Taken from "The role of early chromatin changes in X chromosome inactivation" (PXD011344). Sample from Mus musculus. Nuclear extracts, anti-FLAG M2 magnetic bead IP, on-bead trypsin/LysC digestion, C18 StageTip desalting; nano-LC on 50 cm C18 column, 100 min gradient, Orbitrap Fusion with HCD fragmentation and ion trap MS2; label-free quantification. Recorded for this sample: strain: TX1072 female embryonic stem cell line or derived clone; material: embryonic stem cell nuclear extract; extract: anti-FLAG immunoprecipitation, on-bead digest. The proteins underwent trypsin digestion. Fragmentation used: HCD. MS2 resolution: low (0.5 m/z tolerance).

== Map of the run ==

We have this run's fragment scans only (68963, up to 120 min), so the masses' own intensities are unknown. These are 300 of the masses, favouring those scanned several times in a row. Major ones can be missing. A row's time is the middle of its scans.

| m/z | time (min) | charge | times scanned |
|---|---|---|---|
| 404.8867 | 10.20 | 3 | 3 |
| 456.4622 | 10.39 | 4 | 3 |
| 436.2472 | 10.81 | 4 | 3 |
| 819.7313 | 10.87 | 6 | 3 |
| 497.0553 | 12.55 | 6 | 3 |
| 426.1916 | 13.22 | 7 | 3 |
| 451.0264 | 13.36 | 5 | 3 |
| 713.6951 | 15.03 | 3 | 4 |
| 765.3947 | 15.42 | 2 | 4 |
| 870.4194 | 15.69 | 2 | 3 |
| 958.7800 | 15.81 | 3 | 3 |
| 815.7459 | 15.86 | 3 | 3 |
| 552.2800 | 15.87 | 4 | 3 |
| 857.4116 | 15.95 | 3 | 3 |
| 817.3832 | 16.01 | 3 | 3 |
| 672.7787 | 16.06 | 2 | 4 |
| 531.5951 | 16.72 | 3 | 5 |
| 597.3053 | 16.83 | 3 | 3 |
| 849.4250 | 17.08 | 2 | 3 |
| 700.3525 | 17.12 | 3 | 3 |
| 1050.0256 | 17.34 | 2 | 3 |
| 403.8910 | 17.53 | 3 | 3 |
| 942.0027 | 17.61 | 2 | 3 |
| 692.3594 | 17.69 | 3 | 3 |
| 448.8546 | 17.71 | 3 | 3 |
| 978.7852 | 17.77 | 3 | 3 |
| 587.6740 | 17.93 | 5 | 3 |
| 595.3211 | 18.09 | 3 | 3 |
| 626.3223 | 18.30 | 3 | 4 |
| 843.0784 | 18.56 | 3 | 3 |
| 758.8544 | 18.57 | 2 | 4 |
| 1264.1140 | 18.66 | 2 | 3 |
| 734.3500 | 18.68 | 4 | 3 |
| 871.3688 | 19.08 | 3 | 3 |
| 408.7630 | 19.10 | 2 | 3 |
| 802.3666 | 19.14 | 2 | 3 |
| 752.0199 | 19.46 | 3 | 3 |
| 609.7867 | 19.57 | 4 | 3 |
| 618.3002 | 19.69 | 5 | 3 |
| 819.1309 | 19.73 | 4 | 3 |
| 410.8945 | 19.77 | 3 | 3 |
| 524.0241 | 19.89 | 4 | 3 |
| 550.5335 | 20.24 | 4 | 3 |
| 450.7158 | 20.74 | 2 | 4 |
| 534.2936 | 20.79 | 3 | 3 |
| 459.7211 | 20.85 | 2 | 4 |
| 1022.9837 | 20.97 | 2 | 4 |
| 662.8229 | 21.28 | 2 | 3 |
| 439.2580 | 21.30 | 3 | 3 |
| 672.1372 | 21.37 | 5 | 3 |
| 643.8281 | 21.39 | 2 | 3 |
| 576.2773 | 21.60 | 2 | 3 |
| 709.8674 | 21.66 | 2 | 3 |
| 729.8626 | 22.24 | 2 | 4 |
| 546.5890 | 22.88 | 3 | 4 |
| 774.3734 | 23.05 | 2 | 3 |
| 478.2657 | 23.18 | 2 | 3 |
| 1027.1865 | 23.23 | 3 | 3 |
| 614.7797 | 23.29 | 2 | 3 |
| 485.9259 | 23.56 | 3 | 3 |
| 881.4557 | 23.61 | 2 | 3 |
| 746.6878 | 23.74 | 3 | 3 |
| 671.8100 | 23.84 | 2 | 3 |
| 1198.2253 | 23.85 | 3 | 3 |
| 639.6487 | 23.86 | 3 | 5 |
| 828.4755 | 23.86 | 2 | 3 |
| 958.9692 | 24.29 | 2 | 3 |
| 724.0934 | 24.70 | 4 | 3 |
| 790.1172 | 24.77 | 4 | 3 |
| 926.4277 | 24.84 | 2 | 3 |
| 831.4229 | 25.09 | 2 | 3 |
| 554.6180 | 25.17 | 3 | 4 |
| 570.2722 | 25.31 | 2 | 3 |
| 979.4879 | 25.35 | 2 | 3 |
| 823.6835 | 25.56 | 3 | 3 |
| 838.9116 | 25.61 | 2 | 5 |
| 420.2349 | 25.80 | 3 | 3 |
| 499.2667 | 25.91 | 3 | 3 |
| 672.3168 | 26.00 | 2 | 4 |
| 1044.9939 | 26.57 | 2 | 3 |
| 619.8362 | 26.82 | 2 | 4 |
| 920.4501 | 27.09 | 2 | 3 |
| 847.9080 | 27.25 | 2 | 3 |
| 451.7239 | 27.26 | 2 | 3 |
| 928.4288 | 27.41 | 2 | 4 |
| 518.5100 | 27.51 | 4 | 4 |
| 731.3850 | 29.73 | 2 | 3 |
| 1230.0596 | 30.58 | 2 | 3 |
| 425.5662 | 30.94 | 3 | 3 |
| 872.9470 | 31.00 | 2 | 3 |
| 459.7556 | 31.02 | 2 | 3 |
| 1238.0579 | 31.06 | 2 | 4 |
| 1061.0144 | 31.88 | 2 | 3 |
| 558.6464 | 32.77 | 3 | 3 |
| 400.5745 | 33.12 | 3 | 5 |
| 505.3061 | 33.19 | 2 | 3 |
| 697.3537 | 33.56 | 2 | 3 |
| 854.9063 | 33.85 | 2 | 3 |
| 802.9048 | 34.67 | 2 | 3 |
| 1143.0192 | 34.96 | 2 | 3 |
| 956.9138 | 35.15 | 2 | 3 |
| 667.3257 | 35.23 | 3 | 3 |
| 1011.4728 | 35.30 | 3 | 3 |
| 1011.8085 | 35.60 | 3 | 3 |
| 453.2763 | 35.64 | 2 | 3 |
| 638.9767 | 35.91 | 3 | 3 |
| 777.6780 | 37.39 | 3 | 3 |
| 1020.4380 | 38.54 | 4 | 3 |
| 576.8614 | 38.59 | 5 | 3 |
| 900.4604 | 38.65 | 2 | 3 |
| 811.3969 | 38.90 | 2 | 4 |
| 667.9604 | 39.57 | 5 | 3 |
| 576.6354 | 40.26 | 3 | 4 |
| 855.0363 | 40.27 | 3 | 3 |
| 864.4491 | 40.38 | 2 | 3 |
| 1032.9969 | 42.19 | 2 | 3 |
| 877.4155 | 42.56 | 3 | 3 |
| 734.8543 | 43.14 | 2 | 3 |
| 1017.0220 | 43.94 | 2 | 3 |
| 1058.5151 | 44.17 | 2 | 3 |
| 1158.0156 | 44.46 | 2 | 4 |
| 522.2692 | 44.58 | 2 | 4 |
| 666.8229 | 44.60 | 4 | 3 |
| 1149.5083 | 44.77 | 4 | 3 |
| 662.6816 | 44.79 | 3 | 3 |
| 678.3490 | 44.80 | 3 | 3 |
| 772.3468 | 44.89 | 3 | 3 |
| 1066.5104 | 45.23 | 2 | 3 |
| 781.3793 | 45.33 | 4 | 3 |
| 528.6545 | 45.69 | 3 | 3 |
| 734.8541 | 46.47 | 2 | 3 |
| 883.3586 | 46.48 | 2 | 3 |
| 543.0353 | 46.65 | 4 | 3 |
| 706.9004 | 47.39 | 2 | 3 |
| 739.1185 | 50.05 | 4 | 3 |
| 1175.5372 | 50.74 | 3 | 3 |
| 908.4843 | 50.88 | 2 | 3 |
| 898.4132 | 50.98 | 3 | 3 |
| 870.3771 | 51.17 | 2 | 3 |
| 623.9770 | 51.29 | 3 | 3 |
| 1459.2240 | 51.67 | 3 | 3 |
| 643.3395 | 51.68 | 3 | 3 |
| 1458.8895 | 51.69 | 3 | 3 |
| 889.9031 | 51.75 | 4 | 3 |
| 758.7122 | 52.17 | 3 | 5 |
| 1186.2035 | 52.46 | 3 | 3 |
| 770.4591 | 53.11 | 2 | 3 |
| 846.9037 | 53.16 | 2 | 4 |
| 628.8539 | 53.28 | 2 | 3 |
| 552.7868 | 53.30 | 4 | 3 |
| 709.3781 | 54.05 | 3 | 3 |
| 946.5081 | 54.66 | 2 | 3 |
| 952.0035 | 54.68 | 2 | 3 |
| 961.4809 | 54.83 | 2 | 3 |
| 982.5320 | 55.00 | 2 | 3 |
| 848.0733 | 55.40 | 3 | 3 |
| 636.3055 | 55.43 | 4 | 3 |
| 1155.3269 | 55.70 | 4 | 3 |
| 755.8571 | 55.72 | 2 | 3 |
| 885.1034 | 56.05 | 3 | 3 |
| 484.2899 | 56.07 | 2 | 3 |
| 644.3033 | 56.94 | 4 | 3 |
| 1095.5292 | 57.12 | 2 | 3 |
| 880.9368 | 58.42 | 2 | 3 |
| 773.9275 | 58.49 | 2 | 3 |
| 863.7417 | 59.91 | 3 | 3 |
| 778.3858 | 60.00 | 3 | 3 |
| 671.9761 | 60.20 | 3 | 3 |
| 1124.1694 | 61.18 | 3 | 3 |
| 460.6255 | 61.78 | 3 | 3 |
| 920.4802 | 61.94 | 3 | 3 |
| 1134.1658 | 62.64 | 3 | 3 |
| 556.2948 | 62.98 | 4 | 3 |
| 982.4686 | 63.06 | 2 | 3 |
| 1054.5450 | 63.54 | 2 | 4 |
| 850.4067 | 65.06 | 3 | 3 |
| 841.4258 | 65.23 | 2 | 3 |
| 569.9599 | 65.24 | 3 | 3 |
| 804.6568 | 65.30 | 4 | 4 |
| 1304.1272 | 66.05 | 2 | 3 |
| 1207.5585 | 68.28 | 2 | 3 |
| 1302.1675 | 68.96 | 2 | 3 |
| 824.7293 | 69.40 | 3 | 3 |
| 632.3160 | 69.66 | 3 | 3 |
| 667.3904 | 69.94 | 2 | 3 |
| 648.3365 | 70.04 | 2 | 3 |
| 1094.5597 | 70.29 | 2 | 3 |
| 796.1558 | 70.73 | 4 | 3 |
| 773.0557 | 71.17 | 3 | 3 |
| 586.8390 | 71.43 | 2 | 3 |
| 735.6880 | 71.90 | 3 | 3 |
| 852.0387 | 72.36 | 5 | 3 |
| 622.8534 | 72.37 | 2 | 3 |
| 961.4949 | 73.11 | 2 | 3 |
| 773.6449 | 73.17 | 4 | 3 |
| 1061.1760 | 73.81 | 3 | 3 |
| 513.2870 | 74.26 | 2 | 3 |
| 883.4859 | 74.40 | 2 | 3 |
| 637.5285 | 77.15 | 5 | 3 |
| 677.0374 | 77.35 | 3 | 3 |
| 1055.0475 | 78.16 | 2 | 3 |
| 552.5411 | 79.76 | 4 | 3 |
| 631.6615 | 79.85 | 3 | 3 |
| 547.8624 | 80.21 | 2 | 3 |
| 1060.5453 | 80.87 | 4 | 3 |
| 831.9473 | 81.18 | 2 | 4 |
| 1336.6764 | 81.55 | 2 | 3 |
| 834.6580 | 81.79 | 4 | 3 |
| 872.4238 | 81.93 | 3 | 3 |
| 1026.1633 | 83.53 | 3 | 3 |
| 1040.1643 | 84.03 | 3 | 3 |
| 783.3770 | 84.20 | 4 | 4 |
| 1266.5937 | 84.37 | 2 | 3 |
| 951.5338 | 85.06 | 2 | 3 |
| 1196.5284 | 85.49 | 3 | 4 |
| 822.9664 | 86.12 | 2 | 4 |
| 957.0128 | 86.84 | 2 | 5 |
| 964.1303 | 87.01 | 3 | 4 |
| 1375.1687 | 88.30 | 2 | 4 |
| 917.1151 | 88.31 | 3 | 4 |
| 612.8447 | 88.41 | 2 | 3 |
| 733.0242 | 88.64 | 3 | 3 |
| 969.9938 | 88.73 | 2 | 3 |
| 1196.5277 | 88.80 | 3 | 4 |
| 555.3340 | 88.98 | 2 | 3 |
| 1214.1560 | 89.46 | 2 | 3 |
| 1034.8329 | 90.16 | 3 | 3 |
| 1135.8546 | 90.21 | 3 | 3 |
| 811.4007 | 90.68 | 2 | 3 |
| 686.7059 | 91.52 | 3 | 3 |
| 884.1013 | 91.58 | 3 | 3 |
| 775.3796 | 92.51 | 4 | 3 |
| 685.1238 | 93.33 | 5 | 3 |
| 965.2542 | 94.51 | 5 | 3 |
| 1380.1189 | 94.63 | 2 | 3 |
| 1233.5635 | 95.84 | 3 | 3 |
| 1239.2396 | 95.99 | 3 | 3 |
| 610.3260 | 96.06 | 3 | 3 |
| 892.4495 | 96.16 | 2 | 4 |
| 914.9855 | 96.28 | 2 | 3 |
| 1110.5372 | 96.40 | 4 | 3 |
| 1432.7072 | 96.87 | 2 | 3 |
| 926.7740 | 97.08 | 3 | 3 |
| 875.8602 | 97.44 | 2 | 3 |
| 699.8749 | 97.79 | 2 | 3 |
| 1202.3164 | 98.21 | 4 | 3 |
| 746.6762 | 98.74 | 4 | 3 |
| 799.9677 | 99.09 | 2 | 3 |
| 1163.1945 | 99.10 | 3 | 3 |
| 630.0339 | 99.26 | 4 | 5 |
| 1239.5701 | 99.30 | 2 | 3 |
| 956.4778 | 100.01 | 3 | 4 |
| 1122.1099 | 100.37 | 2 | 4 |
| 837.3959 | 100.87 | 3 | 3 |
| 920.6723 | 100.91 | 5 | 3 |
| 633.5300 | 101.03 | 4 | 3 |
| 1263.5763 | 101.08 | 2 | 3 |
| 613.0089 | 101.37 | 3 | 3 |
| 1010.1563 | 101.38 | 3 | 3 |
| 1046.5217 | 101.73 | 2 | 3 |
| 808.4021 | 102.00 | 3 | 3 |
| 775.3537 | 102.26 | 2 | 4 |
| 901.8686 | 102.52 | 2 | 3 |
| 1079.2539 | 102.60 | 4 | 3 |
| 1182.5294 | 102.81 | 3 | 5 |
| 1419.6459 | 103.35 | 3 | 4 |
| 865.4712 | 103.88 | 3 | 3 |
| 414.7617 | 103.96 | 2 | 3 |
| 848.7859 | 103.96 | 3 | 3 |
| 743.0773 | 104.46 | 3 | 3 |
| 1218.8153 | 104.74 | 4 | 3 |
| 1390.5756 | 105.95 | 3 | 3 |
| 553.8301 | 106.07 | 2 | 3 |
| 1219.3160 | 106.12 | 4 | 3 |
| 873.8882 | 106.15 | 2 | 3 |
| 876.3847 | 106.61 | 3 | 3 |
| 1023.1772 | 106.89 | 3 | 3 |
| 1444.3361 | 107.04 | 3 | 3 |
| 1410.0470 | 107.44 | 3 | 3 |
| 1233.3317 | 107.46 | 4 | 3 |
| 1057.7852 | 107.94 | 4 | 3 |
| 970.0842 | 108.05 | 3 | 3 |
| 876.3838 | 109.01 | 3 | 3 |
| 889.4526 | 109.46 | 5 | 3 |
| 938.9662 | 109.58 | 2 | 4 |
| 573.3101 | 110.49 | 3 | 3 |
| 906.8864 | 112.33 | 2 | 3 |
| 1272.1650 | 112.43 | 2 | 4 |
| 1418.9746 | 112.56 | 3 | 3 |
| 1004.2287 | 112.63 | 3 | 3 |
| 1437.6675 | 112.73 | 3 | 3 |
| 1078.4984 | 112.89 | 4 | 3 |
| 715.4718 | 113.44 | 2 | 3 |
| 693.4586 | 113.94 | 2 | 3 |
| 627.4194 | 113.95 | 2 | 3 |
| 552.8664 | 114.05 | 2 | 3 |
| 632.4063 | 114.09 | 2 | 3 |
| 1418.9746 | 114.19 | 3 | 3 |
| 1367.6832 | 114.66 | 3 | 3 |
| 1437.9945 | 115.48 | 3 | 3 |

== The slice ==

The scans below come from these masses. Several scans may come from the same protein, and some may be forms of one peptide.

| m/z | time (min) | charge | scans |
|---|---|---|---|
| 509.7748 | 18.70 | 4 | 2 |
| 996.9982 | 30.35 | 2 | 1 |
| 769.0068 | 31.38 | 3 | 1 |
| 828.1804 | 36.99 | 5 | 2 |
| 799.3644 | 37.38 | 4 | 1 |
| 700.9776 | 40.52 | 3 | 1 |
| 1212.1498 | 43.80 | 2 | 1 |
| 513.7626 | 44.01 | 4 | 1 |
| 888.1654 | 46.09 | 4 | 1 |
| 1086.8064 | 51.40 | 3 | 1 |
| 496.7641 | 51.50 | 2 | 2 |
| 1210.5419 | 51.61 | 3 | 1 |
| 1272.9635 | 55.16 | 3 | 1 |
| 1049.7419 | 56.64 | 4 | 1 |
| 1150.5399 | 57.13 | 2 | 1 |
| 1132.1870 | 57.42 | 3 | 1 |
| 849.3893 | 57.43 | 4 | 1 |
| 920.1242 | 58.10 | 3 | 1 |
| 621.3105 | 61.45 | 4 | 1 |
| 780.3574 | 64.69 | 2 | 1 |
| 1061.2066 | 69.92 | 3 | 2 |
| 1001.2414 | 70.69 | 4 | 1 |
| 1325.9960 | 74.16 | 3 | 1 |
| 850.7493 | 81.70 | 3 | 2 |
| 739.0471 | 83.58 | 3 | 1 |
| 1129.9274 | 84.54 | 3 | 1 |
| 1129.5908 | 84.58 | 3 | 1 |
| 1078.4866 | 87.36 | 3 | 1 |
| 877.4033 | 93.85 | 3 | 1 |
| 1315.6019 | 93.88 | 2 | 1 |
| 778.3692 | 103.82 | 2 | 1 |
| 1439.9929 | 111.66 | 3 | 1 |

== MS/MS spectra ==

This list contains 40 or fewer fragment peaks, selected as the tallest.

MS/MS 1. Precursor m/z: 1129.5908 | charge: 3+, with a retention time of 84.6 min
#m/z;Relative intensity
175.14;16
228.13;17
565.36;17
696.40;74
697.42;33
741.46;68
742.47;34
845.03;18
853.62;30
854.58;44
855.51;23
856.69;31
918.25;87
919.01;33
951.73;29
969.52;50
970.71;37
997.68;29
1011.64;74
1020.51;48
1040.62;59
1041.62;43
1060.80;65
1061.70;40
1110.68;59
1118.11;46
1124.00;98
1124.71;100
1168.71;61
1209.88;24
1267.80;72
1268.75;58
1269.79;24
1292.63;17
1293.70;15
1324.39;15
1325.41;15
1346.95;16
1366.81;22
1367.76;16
Interpretation: RHSLAMPGETVLNGNQEWVVQADLPLTAAIR
Estimated confidence: probable, 90%
Close rivals: none in contention
Assigned peaks:
1124.00	precursor-H2O^3
918.25	b17^2
696.40	b6
1267.80	y12
741.46	y7
1060.80	b19^2
1168.71	y11
1040.62	y10
1268.75	y12 iso1
969.52	y9
854.58	y8
1041.62	y10 iso1
970.71	y9 iso1
742.47	y7 iso1
697.42	b6 iso1
853.62	b16^2
1209.88	b22^2
855.51	y8 iso1
1366.81	y13
565.36	b5
1292.63	b12
1367.76	y13 iso1
175.14	y1
1293.70	b12 iso1

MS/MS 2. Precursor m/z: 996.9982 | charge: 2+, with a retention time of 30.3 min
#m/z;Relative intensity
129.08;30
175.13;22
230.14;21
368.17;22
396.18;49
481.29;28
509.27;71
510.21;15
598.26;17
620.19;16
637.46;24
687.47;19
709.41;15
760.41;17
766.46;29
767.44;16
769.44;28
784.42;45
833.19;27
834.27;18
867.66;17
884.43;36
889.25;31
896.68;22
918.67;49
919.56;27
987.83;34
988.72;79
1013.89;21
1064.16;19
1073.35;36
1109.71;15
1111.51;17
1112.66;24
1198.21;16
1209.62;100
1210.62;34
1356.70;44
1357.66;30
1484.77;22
Interpretation: SNGHIKFPLDDLTNHER
Estimated confidence: confident, 99%
Close rivals: none in contention
Assigned peaks:
1209.62	y10
509.27	b5
396.18	b4
784.42	b7
1356.70	y11
884.43	y7
987.83	precursor-H2O^2
1210.62	y10 iso1
1357.66	y11 iso1
766.46	b7-H2O
481.29	a5
769.44	y6
637.46	b6
1112.66	y9
896.68	y15^2
368.17	a4
1484.77	y12
175.13	y1
1109.71	b10
510.21	b5 iso1

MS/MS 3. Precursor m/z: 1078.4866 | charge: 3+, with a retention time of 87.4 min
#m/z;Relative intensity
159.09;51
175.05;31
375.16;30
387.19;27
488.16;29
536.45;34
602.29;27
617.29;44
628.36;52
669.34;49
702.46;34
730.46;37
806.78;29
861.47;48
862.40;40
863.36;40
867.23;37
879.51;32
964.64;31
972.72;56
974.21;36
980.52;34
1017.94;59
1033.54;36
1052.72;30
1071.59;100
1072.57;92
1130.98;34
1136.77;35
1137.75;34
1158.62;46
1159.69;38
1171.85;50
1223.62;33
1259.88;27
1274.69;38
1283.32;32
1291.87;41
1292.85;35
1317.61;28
Interpretation: MSWTEPSNSSFQDM[Oxidation]SANGTSPIMQNLEVK isolated at M+1
Estimated confidence: probable, 85%
Close rivals: none of these (unlikely, 15%)
Assigned peaks:
1071.59	y9
159.09	immonium W
861.47	y7
1158.62	y10
617.29	b5-H2O
1159.69	y10 iso1
730.46	y6
536.45	y9^2
375.16	y3
488.16	b4-H2O
602.29	y5
1259.88	y11
387.19	b3-H2O

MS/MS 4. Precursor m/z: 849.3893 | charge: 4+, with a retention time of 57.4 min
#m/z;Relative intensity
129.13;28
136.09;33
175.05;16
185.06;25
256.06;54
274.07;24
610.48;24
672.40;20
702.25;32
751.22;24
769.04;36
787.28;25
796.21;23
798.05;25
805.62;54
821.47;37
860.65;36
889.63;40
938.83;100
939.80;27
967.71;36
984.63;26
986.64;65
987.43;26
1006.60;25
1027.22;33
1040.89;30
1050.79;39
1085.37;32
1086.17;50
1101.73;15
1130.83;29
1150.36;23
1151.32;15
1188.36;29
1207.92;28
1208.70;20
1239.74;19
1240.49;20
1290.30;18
Interpretation: DSAYGSFSTCSSTPDHTLPKADASSTENILYK isolated at M+1
Estimated confidence: possible, 55%
Close rivals: none of these (possible, 45%)
Assigned peaks:
938.83	y26^3
986.64	y28^3
256.06	b3-H2O
889.63	y25^3
1050.79	y19^2
769.04	y14^2
860.65	y24^3
967.71	y8 or y27^3
136.09	immonium Y
1040.89	y29^3
1188.36	y22^2
129.13	y1-H2O
185.06	b2-H2O
787.28	a8
274.07	b3
1240.49	y11
1239.74	y23^2
1290.30	y24^2
175.05	a2

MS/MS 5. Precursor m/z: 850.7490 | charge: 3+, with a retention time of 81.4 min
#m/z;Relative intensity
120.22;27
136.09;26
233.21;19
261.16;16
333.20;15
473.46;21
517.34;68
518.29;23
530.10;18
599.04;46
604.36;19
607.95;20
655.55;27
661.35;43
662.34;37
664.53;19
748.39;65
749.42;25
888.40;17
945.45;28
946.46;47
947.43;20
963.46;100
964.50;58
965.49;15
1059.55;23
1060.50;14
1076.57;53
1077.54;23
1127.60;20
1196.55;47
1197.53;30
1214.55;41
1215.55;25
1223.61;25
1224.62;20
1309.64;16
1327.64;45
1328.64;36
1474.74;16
Interpretation: YFDVHPEPAASLFLNTSGSPSWK
Estimated confidence: confident, 99%
Close rivals: none in contention
Assigned peaks:
963.46	y9
517.34	y4
748.39	y7
964.50	y9 iso1
1076.57	y10
946.46	y9-NH3
1196.55	b11-H2O
599.04	b11-H2O^2
1327.64	b12
661.35	y6
1214.55	b11
1328.64	b12 iso1
1197.53	b11-H2O iso1
655.55	b12-H2O^2
120.22	immonium F
136.09	immonium Y
1215.55	b11 iso1
1223.61	y11
749.42	y7 iso1
518.29	y4 iso1
1077.54	y10 iso1
1059.55	y10-NH3
1224.62	y11 iso1
947.43	y9-NH3 iso1
607.95	b11^2
1127.60	b10
664.53	b12^2
604.36	y5
888.40	b7
1474.74	b13
1309.64	b12-H2O
333.20	y2
1060.50	y10-NH3 iso1

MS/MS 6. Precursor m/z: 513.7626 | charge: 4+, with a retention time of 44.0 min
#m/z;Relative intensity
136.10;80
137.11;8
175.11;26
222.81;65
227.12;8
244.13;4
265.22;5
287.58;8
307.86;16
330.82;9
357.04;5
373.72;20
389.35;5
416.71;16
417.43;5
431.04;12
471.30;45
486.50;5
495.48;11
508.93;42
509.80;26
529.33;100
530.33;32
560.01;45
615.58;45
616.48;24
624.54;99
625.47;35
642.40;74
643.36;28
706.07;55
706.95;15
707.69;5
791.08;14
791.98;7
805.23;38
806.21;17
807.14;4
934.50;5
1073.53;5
Interpretation: DFSLEQLRQYDGARTPR
Estimated confidence: probable, 90%
Close rivals: none in contention
Assigned peaks:
529.33	y4
136.10	immonium Y
530.33	y4 iso1
175.11	y1
495.48	b8^2
417.43	b7^2
486.50	b8-H2O^2
265.22	y4^2

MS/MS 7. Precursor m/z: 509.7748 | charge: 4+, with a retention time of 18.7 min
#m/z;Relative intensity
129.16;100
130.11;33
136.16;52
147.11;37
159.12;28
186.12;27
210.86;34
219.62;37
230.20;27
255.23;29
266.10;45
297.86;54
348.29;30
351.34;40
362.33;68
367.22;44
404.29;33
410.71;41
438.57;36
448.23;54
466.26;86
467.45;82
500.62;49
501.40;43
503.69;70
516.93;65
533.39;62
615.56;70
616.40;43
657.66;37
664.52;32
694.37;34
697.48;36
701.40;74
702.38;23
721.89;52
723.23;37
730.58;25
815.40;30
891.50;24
Interpretation: GGREHGEPLVITKIEEGSK
Estimated confidence: confident, 99%
Close rivals: none in contention
Assigned peaks:
129.16	y1-H2O
362.33	b7^2
516.93	b10^2
297.86	b6^2
136.16	b3^2
721.89	y13^2
410.71	b8^2
657.66	y12^2
723.23	b7
147.11	y1
891.50	y8

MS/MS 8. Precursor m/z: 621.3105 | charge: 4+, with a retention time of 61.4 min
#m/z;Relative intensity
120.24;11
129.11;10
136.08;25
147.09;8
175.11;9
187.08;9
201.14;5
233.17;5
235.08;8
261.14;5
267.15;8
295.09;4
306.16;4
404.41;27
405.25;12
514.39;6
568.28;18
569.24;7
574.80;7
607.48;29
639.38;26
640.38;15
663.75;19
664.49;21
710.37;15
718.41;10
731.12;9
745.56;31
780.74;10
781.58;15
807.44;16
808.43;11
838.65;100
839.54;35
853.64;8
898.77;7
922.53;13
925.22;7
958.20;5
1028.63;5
Interpretation: FDRLPPRSEDIYADPAAYVMR
Estimated confidence: confident, 99%
Close rivals: none in contention
Assigned peaks:
838.65	b14^2
745.56	b12^2
607.48	b10^2
404.41	y7^2
639.38	y5
136.08	immonium Y
663.75	b11^2
568.28	y4
807.44	y7
710.37	y6
922.53	y8 or b16^2
405.25	y3
808.43	y7 iso1
780.74	b13^2
175.11	y1
235.08	a2
569.24	y4 iso1
514.39	b4-H2O
958.20	b17^2
306.16	y2

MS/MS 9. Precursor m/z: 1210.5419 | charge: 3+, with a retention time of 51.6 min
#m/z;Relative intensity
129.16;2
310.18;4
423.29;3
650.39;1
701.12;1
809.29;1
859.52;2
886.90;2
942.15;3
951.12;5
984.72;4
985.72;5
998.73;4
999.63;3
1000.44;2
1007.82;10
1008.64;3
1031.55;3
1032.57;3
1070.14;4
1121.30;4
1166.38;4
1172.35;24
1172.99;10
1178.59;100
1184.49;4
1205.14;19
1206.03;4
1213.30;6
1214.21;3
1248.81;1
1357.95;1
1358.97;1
Interpretation: RDSAYGSFSTCSSTPDHTLPKADASS[Phospho]TENILYK
Estimated confidence: unlikely, 25%
Close rivals: RDSAYGSFSTCSSTPDHTLPKADAS[Phospho]STENILYK (unlikely, 20%); RDSAYGSFSTCSSTPDHTLPKADASST[Phospho]ENILYK (unlikely, 10%); RDSAYGSFSTCSST[Phospho]PDHTLPKADASSTENILYK (unlikely, 5%); none of these (possible, 40%)
Assigned peaks, assuming the first:
1007.82	b19^2
1213.30	b23^2
984.72	y17^2
1184.49	y21^2
1070.14	b30^3
310.18	y2
423.29	y3
942.15	b18-H2O^2

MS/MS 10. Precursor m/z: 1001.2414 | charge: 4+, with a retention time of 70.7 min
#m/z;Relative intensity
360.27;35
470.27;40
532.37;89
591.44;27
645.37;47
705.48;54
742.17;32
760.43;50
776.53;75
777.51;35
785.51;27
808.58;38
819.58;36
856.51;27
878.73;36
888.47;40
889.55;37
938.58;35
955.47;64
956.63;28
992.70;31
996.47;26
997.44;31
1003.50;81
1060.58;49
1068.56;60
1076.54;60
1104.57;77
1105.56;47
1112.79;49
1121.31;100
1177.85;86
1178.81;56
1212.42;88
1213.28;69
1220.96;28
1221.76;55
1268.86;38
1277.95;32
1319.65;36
Interpretation: SPVVSCELRPSTFHSQPDSSVLSLSGDEGNLASETLQK
Estimated confidence: probable, 90%
Close rivals: none in contention
Assigned peaks:
1121.31	b21^2
1177.85	b22^2
1003.50	y9
776.53	y7
1068.56	b10
1076.54	b31^3
705.48	y6
1060.58	y10
470.27	b5
889.55	y8
878.73	b16^2
777.51	y7 iso1
938.58	b27^3
1277.95	b24^2
1220.96	b23^2
785.51	b22^3
996.47	precursor-H2O^4

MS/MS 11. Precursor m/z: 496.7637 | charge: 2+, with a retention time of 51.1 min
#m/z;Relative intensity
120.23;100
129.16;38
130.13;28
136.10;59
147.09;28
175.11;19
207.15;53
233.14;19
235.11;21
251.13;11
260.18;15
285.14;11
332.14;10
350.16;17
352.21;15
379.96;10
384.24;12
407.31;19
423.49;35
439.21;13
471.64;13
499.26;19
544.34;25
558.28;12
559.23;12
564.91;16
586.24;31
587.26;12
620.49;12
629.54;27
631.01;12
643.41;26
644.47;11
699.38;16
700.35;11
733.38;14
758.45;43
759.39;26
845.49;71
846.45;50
Interpretation: FSDVHFLK
Estimated confidence: confident, 99%
Close rivals: none in contention
Assigned peaks:
845.49	y7
207.15	a2
758.45	y6
129.16	y1-H2O
423.49	y7^2
586.24	b5
147.09	y1
759.39	y6 iso1
643.41	y5
544.34	y4
235.11	b2
407.31	y3
350.16	b3
260.18	y2
733.38	b6
558.28	a5
587.26	b5 iso1
644.47	y5 iso1
379.96	y6^2
332.14	b3-H2O

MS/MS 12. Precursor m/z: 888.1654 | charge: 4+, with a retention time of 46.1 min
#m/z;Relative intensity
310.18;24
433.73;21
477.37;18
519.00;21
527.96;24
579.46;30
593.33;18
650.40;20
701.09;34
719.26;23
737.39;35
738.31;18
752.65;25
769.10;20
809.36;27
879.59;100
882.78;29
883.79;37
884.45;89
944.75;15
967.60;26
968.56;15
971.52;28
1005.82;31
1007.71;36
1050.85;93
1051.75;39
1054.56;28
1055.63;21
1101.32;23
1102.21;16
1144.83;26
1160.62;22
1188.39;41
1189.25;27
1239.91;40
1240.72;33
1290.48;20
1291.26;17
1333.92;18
Interpretation: RDSAYGSFSTCSSTPDHTLPKADASSTENILYK
Estimated confidence: confident, 99%
Close rivals: none in contention
Assigned peaks:
1050.85	y19^2
884.45	b8
1188.39	y22^2
1239.91	y23^2
883.79	precursor-H2O^4
1007.71	b19^2
737.39	b7
701.09	y19^3
1005.82	b29^3
1054.56	y9
971.52	b9
809.36	b23^3
1144.83	y21^2
967.60	y8
310.18	y2
527.96	y9^2 or b10-H2O^2
1101.32	y20^2
1055.63	y9 iso1
650.40	y5 or b6
1290.48	y24^2
769.10	y14^2
1333.92	y25^2
593.33	b5
738.31	b7 iso1
944.75	y17^2
968.56	y8 iso1

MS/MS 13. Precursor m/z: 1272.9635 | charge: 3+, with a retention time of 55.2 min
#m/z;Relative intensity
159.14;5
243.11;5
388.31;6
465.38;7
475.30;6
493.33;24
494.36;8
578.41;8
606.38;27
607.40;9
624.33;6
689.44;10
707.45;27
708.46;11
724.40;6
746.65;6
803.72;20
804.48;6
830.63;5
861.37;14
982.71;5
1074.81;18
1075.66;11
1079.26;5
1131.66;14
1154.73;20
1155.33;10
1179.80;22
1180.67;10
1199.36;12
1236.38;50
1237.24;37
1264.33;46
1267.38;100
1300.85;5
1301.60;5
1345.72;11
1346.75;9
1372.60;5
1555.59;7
Interpretation: ELLHITPGGGLQEPPEPSQDDNPTQVRWPGSAHQK isolated at M+1
Estimated confidence: likely, 80%
Close rivals: none of these (unlikely, 20%)
Assigned peaks:
1236.38	y22^2
606.38	b5
707.45	b6
493.33	b4
803.72	y14^2
1074.81	y19^2
708.46	b6 iso1
1345.72	b13
689.44	b6-H2O
1346.75	b13 iso1
607.40	b5 iso1
494.36	b4 iso1
578.41	a5
1555.59	y29^2
746.65	y13^2
724.40	y7
475.30	b4-H2O
804.48	b7
1300.85	y23^2
159.14	immonium W
243.11	b2

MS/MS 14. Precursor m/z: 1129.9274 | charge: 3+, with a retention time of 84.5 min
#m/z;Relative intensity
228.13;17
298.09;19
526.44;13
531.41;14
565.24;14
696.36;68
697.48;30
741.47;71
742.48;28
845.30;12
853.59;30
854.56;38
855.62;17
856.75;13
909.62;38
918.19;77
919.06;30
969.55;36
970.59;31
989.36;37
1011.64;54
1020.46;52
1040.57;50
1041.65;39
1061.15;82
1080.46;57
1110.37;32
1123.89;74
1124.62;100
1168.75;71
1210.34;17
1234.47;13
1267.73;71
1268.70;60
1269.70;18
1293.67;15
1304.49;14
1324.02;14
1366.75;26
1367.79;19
Relative to scan 1, the neutral mass is about 1.01 Da heavier. Shared peaks include scan 1's b22^2, y7, y8, y9, y10, y11, y12 and y13.
Interpretation: RHSLAMPGETVLN[Deamidated]GNQEWVVQADLPLTAAIR
Estimated confidence: possible, 60%
Close rivals: RHSLAMPGETVLNGNQ[Deamidated]EWVVQADLPLTAAIR (unlikely, 5%); RHSLAMPGETVLNGN[Deamidated]QEWVVQADLPLTAAIR (unlikely, 5%); none of these (unlikely, 30%)
Assigned peaks, assuming the first:
1061.15	b19^2
918.19	b17^2
1123.89	precursor-H2O^3
741.47	y7
1267.73	y12
1168.75	y11
696.36	b6
1268.70	y12 iso1
1080.46	b10
1011.64	b18^2
1040.57	y10
1041.65	y10 iso1
854.56	y8
969.55	y9
1110.37	b20^2
697.48	b6 iso1
742.48	y7 iso1
1366.75	y13
1367.79	y13 iso1
855.62	y8 iso1
1210.34	b22^2
531.41	y5
1324.02	b24^2
565.24	b5

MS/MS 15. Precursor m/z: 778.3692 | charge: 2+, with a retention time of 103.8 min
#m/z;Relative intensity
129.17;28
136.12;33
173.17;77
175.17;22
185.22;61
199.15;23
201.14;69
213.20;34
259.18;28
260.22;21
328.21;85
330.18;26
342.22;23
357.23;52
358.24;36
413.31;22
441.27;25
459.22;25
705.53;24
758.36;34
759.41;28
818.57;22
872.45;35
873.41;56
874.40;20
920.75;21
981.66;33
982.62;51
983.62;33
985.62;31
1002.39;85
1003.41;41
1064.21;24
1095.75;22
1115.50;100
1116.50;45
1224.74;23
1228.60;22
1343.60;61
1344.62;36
Interpretation: VLDILEDYCMWR
Estimated confidence: confident, 99%
Close rivals: none in contention
Assigned peaks:
1115.50	y8
328.21	b3
1002.39	y7
185.22	a2
1343.60	y10
873.41	y6
1116.50	y8 iso1
1003.41	y7 iso1
1344.62	y10 iso1
758.36	y5
213.20	b2
136.12	immonium Y
441.27	b4
413.31	a4
1228.60	y9
175.17	y1
874.40	y6 iso1

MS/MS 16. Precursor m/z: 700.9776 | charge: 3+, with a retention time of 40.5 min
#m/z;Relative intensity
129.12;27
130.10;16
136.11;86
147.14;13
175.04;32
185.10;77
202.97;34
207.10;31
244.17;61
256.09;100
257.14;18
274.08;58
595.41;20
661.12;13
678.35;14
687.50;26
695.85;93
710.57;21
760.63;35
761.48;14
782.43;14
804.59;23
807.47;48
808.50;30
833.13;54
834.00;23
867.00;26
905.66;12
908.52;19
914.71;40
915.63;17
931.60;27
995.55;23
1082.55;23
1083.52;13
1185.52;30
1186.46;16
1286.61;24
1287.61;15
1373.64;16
Interpretation: DSAYGSFSTCSSTPDHTLPK
Estimated confidence: confident, 99%
Close rivals: none in contention
Assigned peaks:
256.09	b3-H2O
136.11	immonium Y
185.10	b2-H2O
244.17	y2
274.08	b3
833.13	y16^2
807.47	y7
914.71	y17^2
760.63	y14^2
202.97	b2
175.04	a2
1185.52	y11
808.50	y7 iso1
129.12	y1-H2O
687.50	y13^2 or b14-H2O^2
1286.61	y12
995.55	y9
804.59	y15^2
1082.55	y10
710.57	y6
595.41	y5
908.52	y8
1373.64	y13
1186.46	y11 iso1
1287.61	y12 iso1
678.35	y13-H2O^2
147.14	y1
1083.52	y10 iso1
905.66	y17-H2O^2

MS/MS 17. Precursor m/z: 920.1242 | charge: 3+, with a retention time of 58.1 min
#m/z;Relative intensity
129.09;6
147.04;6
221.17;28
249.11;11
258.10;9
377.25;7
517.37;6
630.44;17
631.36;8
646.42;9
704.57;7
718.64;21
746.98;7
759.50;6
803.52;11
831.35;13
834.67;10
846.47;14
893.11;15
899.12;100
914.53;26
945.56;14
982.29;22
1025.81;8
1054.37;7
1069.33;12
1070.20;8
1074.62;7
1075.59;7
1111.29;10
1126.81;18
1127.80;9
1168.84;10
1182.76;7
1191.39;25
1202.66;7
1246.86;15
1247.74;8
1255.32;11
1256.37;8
Interpretation: TFQEDSSPVVHQSLQEVSEPLTATK isolated at M+1
Estimated confidence: probable, 90%
Close rivals: none in contention
Assigned peaks:
221.17	a2
1191.39	y22^2
982.29	y18^2
1126.81	y21^2
630.44	y6
1246.86	b23-H2O^2 or y23-NH3^2
945.56	y9
846.47	y8
1069.33	y20^2
249.11	b2
1255.32	y23^2
834.67	y15^2
1025.81	y19^2
631.36	y6 iso1
1074.62	y10
377.25	b3
1202.66	y11
129.09	y1-H2O
147.04	y1
759.50	y7

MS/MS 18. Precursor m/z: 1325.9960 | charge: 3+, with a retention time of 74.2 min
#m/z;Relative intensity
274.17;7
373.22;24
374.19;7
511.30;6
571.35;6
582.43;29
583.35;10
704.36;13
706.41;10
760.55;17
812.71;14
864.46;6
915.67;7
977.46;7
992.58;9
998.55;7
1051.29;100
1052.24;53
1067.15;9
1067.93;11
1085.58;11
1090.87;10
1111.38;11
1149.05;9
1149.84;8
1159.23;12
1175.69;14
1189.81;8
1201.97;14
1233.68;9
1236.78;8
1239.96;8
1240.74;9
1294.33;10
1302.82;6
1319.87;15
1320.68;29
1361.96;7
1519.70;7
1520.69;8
Interpretation: LVQQLRAEKESLESALMGTHQELEMFGSQPAYPEK isolated at M+1
Estimated confidence: probable, 85%
Close rivals: none of these (unlikely, 15%)
Assigned peaks:
582.43	b5
373.22	y3
1319.87	precursor-H2O^3
1175.69	b21^2
1201.97	b32^3
704.36	y6
1111.38	b20^2
1090.87	y19^2
583.35	b5 iso1
992.58	b18^2
1239.96	b22^2
374.19	y3 iso1

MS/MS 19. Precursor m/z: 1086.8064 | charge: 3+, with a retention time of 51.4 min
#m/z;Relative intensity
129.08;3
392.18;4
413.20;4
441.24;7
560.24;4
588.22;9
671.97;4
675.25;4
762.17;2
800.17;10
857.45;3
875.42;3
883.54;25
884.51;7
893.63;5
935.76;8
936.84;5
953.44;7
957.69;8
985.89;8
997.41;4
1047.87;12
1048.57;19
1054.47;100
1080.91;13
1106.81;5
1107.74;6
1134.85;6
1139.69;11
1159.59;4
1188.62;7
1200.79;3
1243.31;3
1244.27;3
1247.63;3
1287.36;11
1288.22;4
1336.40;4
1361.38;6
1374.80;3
Interpretation: TSDHFSSMGS[Phospho]IDSLDHSSQLYPSGHLSSAK
Estimated confidence: possible, 45%
Close rivals: TSDHFSSMGSIDS[Phospho]LDHSSQLYPSGHLSSAK (unlikely, 25%); TSDHFSS[Phospho]MGSIDSLDHSSQLYPSGHLSSAK (unlikely, 5%); none of these (unlikely, 25%)
Assigned peaks, assuming the first:
1054.47	precursor-H3PO4^3
883.54	y9
1080.91	precursor-H2O^3
1287.36	y25-H3PO4^2
1139.69	b21-H3PO4^2
800.17	y15^2
588.22	b5
957.69	y18^2
884.51	y9 iso1
441.24	b4
1134.85	y22-H3PO4^2
1336.40	y25^2
675.25	b6
392.18	y4
413.20	a4
1159.59	y11
875.42	b8-H2O
857.45	y16^2
1247.63	b12-H3PO4
1374.80	y13
129.08	y1-H2O
762.17	b7

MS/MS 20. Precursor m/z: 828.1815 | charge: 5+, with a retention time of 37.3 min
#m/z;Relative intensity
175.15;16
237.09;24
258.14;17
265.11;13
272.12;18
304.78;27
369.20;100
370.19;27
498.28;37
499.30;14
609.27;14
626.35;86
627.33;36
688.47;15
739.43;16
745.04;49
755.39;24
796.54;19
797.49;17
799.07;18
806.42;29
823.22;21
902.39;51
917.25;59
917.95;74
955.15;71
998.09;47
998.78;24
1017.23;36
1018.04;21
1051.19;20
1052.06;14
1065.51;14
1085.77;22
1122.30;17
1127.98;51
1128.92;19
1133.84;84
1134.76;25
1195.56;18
Interpretation: TYLQQHEETPASHEKEGYHQLNAGIEGCCSGIQEPPR
Estimated confidence: probable, 90%
Close rivals: none in contention
Assigned peaks:
369.20	y3
626.35	y5
1133.84	b19^2 or b31^3
955.15	b16^2 or b25^3
917.25	b24^3
998.09	b26^3
498.28	y4
1017.23	b27^3
627.33	y5 iso1
370.19	y3 iso1
237.09	a2
1085.77	b29^3
1051.19	b28^3
796.54	y7
799.07	b20^3
272.12	y2
175.15	y1
739.43	y6
609.27	y5-NH3
499.30	y4 iso1
265.11	b2

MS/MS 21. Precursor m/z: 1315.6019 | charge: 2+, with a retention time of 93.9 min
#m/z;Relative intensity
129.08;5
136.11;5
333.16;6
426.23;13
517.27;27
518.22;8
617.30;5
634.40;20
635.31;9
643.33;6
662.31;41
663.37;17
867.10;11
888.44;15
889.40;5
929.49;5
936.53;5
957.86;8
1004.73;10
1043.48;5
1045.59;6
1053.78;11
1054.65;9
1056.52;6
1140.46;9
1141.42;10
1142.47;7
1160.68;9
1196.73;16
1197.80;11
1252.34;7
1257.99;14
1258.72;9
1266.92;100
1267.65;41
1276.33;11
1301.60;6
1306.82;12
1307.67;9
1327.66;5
Relative to scan 5, the neutral mass is about 79.96 Da heavier. Shared peaks include that scan's b7, b12, y2 and y4. Moved by the same mass: that scan's y9 to 1043.48.
Interpretation: YFDVHPEPAASLFLNTSGS[Phospho]PSWK
Estimated confidence: likely, 80%
Close rivals: YFDVHPEPAASLFLNTS[Phospho]GSPSWK (unlikely, 15%)
Assigned peaks, assuming the first:
1266.92	precursor-H3PO4^2
662.31	b5
517.27	y4
634.40	a5
663.37	b5 iso1
1196.73	b11-H2O
888.44	b7
426.23	b3
1306.82	precursor-H2O^2
1197.80	b11-H2O iso1
1053.78	y19^2
1004.73	y19-H3PO4^2
1160.68	y21^2
518.22	y4 iso1
1056.52	b9
333.16	y2
643.33	y6-H3PO4
1327.66	b12
1043.48	y9
129.08	y1-H2O
929.49	y8
889.40	b7 iso1

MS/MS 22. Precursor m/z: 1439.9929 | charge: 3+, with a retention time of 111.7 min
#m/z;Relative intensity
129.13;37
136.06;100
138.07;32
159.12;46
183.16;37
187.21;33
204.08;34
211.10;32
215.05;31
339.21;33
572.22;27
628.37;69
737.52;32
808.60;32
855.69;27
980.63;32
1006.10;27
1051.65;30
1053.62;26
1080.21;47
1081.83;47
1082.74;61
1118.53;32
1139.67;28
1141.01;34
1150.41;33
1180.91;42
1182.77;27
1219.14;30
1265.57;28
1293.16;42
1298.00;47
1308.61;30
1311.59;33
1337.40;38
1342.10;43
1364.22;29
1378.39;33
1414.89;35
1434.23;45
Interpretation: none found

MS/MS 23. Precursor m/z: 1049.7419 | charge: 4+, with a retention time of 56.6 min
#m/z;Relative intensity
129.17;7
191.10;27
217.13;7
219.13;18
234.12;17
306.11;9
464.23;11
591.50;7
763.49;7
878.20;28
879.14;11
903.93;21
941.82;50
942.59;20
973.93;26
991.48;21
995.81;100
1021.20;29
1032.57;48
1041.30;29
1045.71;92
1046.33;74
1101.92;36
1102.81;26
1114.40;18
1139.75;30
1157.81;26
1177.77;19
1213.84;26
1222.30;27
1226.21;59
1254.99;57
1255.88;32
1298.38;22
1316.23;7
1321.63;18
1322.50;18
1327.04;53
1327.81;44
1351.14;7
Interpretation: AFSESGSDLHMVINHEQSSVTNTGEEVEFRDVTVTESK
Estimated confidence: probable, 90%
Close rivals: none in contention
Assigned peaks:
1254.99	y34^3
1327.04	y36^3
941.82	y25^3 or b17^2
1101.92	y29^3
1021.20	y18^2
878.20	b16^2 or y8
191.10	a2
1157.81	y21^2
1177.77	y31^3 or b22-NH3^2
1114.40	y20^2
219.13	b2
234.12	y2
464.23	y4
306.11	b3
129.17	y1-H2O
763.49	y7
217.13	y2-NH3
591.50	y10^2

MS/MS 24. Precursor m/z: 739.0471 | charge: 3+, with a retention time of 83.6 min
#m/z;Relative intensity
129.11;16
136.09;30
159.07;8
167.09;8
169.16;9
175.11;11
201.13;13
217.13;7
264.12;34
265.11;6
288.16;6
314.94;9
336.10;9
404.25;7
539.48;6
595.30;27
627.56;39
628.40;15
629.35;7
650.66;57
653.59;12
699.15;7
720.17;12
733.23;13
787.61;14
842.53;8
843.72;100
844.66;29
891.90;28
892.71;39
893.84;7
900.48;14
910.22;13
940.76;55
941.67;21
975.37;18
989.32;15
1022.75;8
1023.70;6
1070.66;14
Interpretation: APS[Phospho]PPPLGLPLRSDSFSVAAR
Estimated confidence: confident, 98%
Close rivals: none in contention
Assigned peaks:
843.72	y16^2
650.66	y6
940.76	y18^2
627.56	y18^3
595.30	y17^3
975.37	y19-H3PO4^2
900.48	b17^2
733.23	precursor-H2O^3
653.59	y12^2
175.11	y1
169.16	b2
336.10	b3
1022.75	b11-H3PO4
159.07	y3^2
539.48	y10-H2O^2

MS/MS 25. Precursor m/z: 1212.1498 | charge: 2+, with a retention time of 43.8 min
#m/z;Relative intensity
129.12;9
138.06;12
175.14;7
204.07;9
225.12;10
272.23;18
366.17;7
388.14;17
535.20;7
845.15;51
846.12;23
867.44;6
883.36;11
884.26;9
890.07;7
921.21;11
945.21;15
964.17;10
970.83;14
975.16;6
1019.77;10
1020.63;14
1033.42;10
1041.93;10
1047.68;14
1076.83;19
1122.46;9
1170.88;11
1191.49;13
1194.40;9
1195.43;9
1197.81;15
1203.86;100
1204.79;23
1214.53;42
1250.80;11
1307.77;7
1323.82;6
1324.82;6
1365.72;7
Interpretation: SHYFPGSLRQPVQGSAQVVIPR
Estimated confidence: probable, 90%
Close rivals: none in contention
Assigned peaks:
1076.83	b20^2
272.23	y2
388.14	b3
945.21	y18^2
970.83	b18^2
1250.80	y12
921.21	b17^2
225.12	b2
175.14	y1
535.20	b4

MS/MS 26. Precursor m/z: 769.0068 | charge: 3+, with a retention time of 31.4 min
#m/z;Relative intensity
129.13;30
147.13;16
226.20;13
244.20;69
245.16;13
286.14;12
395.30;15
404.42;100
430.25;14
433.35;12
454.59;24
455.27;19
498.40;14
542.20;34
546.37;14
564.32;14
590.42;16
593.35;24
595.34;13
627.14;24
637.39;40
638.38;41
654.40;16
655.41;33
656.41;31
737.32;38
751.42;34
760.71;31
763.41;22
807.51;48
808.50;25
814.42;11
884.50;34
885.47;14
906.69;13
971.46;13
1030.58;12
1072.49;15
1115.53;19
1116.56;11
Relative to scan 16, this peptide measures about 204.09 Da heavier. Recurring here: scan 16's y1, y2, y5 and y7.
Interpretation: RDSAYGSFSTC[Trioxidation]SSTPDHTLPK
Estimated confidence: probable, 85%
Close rivals: none of these (unlikely, 15%)
Assigned peaks:
404.42	y7^2
244.20	y2
807.51	y7
737.32	b7
542.20	y10^2
884.50	b8
129.13	a1 or y1-H2O
808.50	y7 iso1
593.35	b5
763.41	precursor-H2O^3
147.13	y1
1072.49	b10
498.40	y9^2
885.47	b8 iso1
430.25	b4
595.34	y5
226.20	y2-H2O
971.46	b9

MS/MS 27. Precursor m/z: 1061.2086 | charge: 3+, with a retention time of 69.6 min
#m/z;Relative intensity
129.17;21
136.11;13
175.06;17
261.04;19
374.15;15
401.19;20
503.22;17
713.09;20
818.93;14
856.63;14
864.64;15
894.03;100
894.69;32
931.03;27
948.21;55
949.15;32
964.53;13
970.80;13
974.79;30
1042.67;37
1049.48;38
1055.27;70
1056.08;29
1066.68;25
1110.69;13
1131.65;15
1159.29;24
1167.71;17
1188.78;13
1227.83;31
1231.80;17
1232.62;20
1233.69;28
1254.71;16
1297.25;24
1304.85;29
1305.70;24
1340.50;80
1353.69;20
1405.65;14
Interpretation: MELEPQHYDVDISKELSTPDKVLIPER
Estimated confidence: probable, 90%
Close rivals: none in contention
Assigned peaks:
894.03	y23^3
1340.50	y23^2
1055.27	precursor-H2O^3
1049.48	b18-H2O^2 or y9-NH3
1227.83	y21^2
974.79	y25^3
1066.68	y9
1159.29	y20^2
401.19	y3
261.04	b2
1167.71	y10
175.06	y1
503.22	b4
1254.71	y11
374.15	b3
856.63	y15^2
818.93	y21^3
970.80	y17^2
964.53	b16^2
136.11	immonium Y

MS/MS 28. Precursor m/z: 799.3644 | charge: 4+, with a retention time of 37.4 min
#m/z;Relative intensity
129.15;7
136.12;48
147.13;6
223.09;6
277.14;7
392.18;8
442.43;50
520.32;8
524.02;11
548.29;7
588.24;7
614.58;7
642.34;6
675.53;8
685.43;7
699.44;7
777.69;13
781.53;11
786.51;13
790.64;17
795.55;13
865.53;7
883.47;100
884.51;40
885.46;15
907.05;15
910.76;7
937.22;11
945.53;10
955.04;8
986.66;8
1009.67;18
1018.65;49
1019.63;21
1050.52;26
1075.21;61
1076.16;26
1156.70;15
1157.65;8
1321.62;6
Interpretation: TSDHFSSM[Oxidation]GSIDSLDHSSQLYPSGHLSSAK
Estimated confidence: probable, 90%
Close rivals: none in contention
Assigned peaks:
883.47	y9
1075.21	b20^2
442.43	y9^2
1018.65	b19^2
136.12	immonium Y
884.51	y9 iso1
1009.67	b19-H2O^2
1156.70	b21^2
786.51	y8
524.02	y10^2
945.53	b18-H2O^2
675.53	b6
392.18	y4
129.15	y1-H2O
865.53	y9-H2O
910.76	b17^2
588.24	b5
699.44	y7
642.34	y6
147.13	y1

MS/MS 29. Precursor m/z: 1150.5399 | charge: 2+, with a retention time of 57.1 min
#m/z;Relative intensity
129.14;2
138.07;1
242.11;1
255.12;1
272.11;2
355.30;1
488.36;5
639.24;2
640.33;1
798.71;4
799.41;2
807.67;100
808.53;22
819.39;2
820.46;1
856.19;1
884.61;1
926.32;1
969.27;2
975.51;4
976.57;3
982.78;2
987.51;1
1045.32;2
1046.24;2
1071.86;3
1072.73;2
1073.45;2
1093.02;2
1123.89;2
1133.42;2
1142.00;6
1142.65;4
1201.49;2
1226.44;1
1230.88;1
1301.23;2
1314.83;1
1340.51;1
Interpretation: [Gln->pyro-Glu]-QSQSTGDPQGLQDRPSCFIPR
Estimated confidence: probable, 90%
Close rivals: none in contention
Assigned peaks:
807.67	y14^2
975.51	y8
976.57	y8 iso1
819.39	y7
820.46	y7 iso1

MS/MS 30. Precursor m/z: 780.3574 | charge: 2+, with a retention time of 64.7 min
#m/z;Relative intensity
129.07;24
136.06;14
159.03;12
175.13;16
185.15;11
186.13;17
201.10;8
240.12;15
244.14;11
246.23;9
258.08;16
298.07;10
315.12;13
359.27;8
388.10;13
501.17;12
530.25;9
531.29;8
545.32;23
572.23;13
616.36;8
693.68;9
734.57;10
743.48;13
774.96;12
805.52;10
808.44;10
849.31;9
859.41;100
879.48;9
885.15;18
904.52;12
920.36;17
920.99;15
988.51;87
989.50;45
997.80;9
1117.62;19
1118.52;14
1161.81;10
Interpretation: ANEQEPCGWWLAR
Estimated confidence: confident, 99%
Close rivals: none in contention
Assigned peaks:
988.51	y8
989.50	y8 iso1
545.32	y4
1117.62	y9
186.13	b2
175.13	y1
1118.52	y9 iso1
315.12	b3
572.23	b5
159.03	immonium W
298.07	b3-NH3
246.23	y2
359.27	y3

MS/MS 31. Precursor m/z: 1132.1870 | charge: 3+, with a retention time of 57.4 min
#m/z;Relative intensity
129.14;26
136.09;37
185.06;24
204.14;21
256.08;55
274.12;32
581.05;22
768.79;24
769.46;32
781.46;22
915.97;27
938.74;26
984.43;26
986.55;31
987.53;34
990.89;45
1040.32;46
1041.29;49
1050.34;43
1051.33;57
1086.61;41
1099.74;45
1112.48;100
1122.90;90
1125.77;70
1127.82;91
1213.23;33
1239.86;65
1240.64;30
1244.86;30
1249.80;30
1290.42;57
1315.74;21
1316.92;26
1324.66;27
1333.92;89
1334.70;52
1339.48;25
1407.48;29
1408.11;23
Interpretation: DSAYGSFSTCSSTPDHTLPKADASSTENILYK isolated at M+1
Estimated confidence: probable, 90%
Close rivals: none in contention
Assigned peaks:
1333.92	y25^2
1125.77	y10
1239.86	y23^2
1290.42	y24^2
256.08	b3-H2O
1050.34	y19^2
136.09	immonium Y
274.12	b3
986.55	y28^3
1407.48	y26^2
1324.66	y25-H2O^2
129.14	y1-H2O
938.74	y26^3
768.79	y14^2
185.06	b2-H2O
581.05	b6

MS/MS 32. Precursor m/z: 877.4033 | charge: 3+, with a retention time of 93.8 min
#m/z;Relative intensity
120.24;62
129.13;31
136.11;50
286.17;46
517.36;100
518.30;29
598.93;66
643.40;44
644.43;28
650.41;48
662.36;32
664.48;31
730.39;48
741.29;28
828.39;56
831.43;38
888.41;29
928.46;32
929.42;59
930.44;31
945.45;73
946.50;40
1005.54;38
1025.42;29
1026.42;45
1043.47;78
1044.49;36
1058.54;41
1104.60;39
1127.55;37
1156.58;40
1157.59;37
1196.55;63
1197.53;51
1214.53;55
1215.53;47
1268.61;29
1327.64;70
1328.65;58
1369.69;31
Against scan 5, the neutral mass is about 79.96 Da heavier. Shared peaks include scan 5's b7, b10, b11, b12, b12^2 and y4. Moved by the same mass: that scan's y6 to 741.29, y7 to 828.39, y9 to 1043.47, y10 to 1156.58.
Interpretation: YFDVHPEPAASLFLNTSGS[Phospho]PSWK
Estimated confidence: probable, 95%
Close rivals: none in contention
Assigned peaks:
517.36	y4
1043.47	y9
945.45	y9-H3PO4 or b17^2
1327.64	b12
598.93	b11-H2O^2
120.24	immonium F
929.42	y8
1328.65	b12 iso1
828.39	y7
1214.53	b11
136.11	immonium Y
730.39	y7-H3PO4
1215.53	b11 iso1
643.40	y6-H3PO4
1058.54	y10-H3PO4
1156.58	y10
831.43	y8-H3PO4
1157.59	y10 iso1
1127.55	b10
1044.49	y9 iso1
662.36	b5
664.48	b12^2
930.44	y8 iso1
129.13	y1-H2O
888.41	b7
518.30	y4 iso1
1025.42	y9-H2O
741.29	y6

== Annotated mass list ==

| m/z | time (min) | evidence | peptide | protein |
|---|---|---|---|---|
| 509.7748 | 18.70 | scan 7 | GGREHGEPLVITKIEEGSK | Shroom2 |
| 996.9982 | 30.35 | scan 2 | SNGHIKFPLDDLTNHER | Arhgap11a |
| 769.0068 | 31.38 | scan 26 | RDSAYGSFSTC[Trioxidation]SSTPDHTLPK | Shroom2 |
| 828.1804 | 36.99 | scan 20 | TYLQQHEETPASHEKEGYHQLNAGIEGCCSGIQEPPR | Shroom2 |
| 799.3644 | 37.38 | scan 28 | TSDHFSSM[Oxidation]GSIDSLDHSSQLYPSGHLSSAK | Shroom2 |
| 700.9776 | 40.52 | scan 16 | DSAYGSFSTCSSTPDHTLPK | Shroom2 |
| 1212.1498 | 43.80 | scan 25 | SHYFPGSLRQPVQGSAQVVIPR | Shroom2 |
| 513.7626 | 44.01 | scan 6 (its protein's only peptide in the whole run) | DFSLEQLRQYDGARTPR | Pgrmc2 (rests on one peptide) |
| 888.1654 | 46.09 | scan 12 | RDSAYGSFSTCSSTPDHTLPKADASSTENILYK | Shroom2 |
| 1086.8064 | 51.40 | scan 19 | TSDHFSSMGS[Phospho]IDSLDHSSQLYPSGHLSSAK (only a guess) | Shroom2, if the peptide is right |
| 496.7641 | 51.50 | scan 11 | FSDVHFLK | Shroom2 |
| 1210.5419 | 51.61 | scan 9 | RDSAYGSFSTCSSTPDHTLPKADASS[Phospho]TENILYK (only a guess) | Shroom2, if the peptide is right |
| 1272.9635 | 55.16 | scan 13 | ELLHITPGGGLQEPPEPSQDDNPTQVRWPGSAHQK isolated at M+1 (uncertain) | Shroom2, if the peptide is right |
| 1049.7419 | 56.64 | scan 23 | AFSESGSDLHMVINHEQSSVTNTGEEVEFRDVTVTESK | Arhgap11a |
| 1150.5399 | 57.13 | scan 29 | [Gln->pyro-Glu]-QSQSTGDPQGLQDRPSCFIPR | Shroom2 |
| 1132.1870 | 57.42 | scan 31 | DSAYGSFSTCSSTPDHTLPKADASSTENILYK isolated at M+1 | Shroom2 |
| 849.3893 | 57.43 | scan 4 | DSAYGSFSTCSSTPDHTLPKADASSTENILYK isolated at M+1 (uncertain) | Shroom2, if the peptide is right |
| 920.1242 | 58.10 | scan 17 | TFQEDSSPVVHQSLQEVSEPLTATK isolated at M+1 | Ptpn14 |
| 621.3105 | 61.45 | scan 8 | FDRLPPRSEDIYADPAAYVMR | Plekha6 |
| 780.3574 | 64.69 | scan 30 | ANEQEPCGWWLAR | Fxr2 |
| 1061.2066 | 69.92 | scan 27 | MELEPQHYDVDISKELSTPDKVLIPER | Plekha6 |
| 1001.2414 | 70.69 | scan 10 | SPVVSCELRPSTFHSQPDSSVLSLSGDEGNLASETLQK | Arhgap11a |
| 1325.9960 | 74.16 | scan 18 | LVQQLRAEKESLESALMGTHQELEMFGSQPAYPEK isolated at M+1 | Plekha6 |
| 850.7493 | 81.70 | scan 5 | YFDVHPEPAASLFLNTSGSPSWK | Shroom2 |
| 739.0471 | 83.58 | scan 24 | APS[Phospho]PPPLGLPLRSDSFSVAAR | Shroom2 |
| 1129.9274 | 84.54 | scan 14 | RHSLAMPGETVLN[Deamidated]GNQEWVVQADLPLTAAIR (uncertain) | Kazn, if the peptide is right |
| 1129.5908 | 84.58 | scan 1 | RHSLAMPGETVLNGNQEWVVQADLPLTAAIR | Kazn |
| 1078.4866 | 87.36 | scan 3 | MSWTEPSNSSFQDM[Oxidation]SANGTSPIMQNLEVK isolated at M+1 | Arhgap11a |
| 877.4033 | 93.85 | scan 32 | YFDVHPEPAASLFLNTSGS[Phospho]PSWK | Shroom2 |
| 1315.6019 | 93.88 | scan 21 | YFDVHPEPAASLFLNTSGS[Phospho]PSWK (site uncertain) | Shroom2 |
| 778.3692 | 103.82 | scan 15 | VLDILEDYCMWR | Smarca5 |
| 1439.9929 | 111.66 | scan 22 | unlabelled | - |

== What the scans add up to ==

- Scans 2, 3, 10 and 23: 4 peptides of Rho GTPase-activating protein 11A (Arhgap11a, Q80Y19). These scans cover residues 516-544, 557-594, 598-635 and 918-934 of its 987 residues.
- Scans 5, 7, 11, 12, 16, 20, 21, 24, 25, 26, 28, 29, 31 and 32: 12 peptides of Protein Shroom2 (Shroom2, A2ALU4). These scans cover residues 43-61, 122-144, 168-197, 211-243, 257-277, 316-336, 421-428, 493-514 and 539-575 of its 1481 residues. Scans 4, 9, 13 and 19 may belong here too.
- Scans 8, 18 and 27: 3 peptides of Pleckstrin homology domain-containing family A member 6 (Plekha6, Q7TQG1). These scans cover residues 481-501, 624-658 and 1028-1054 of its 1173 residues.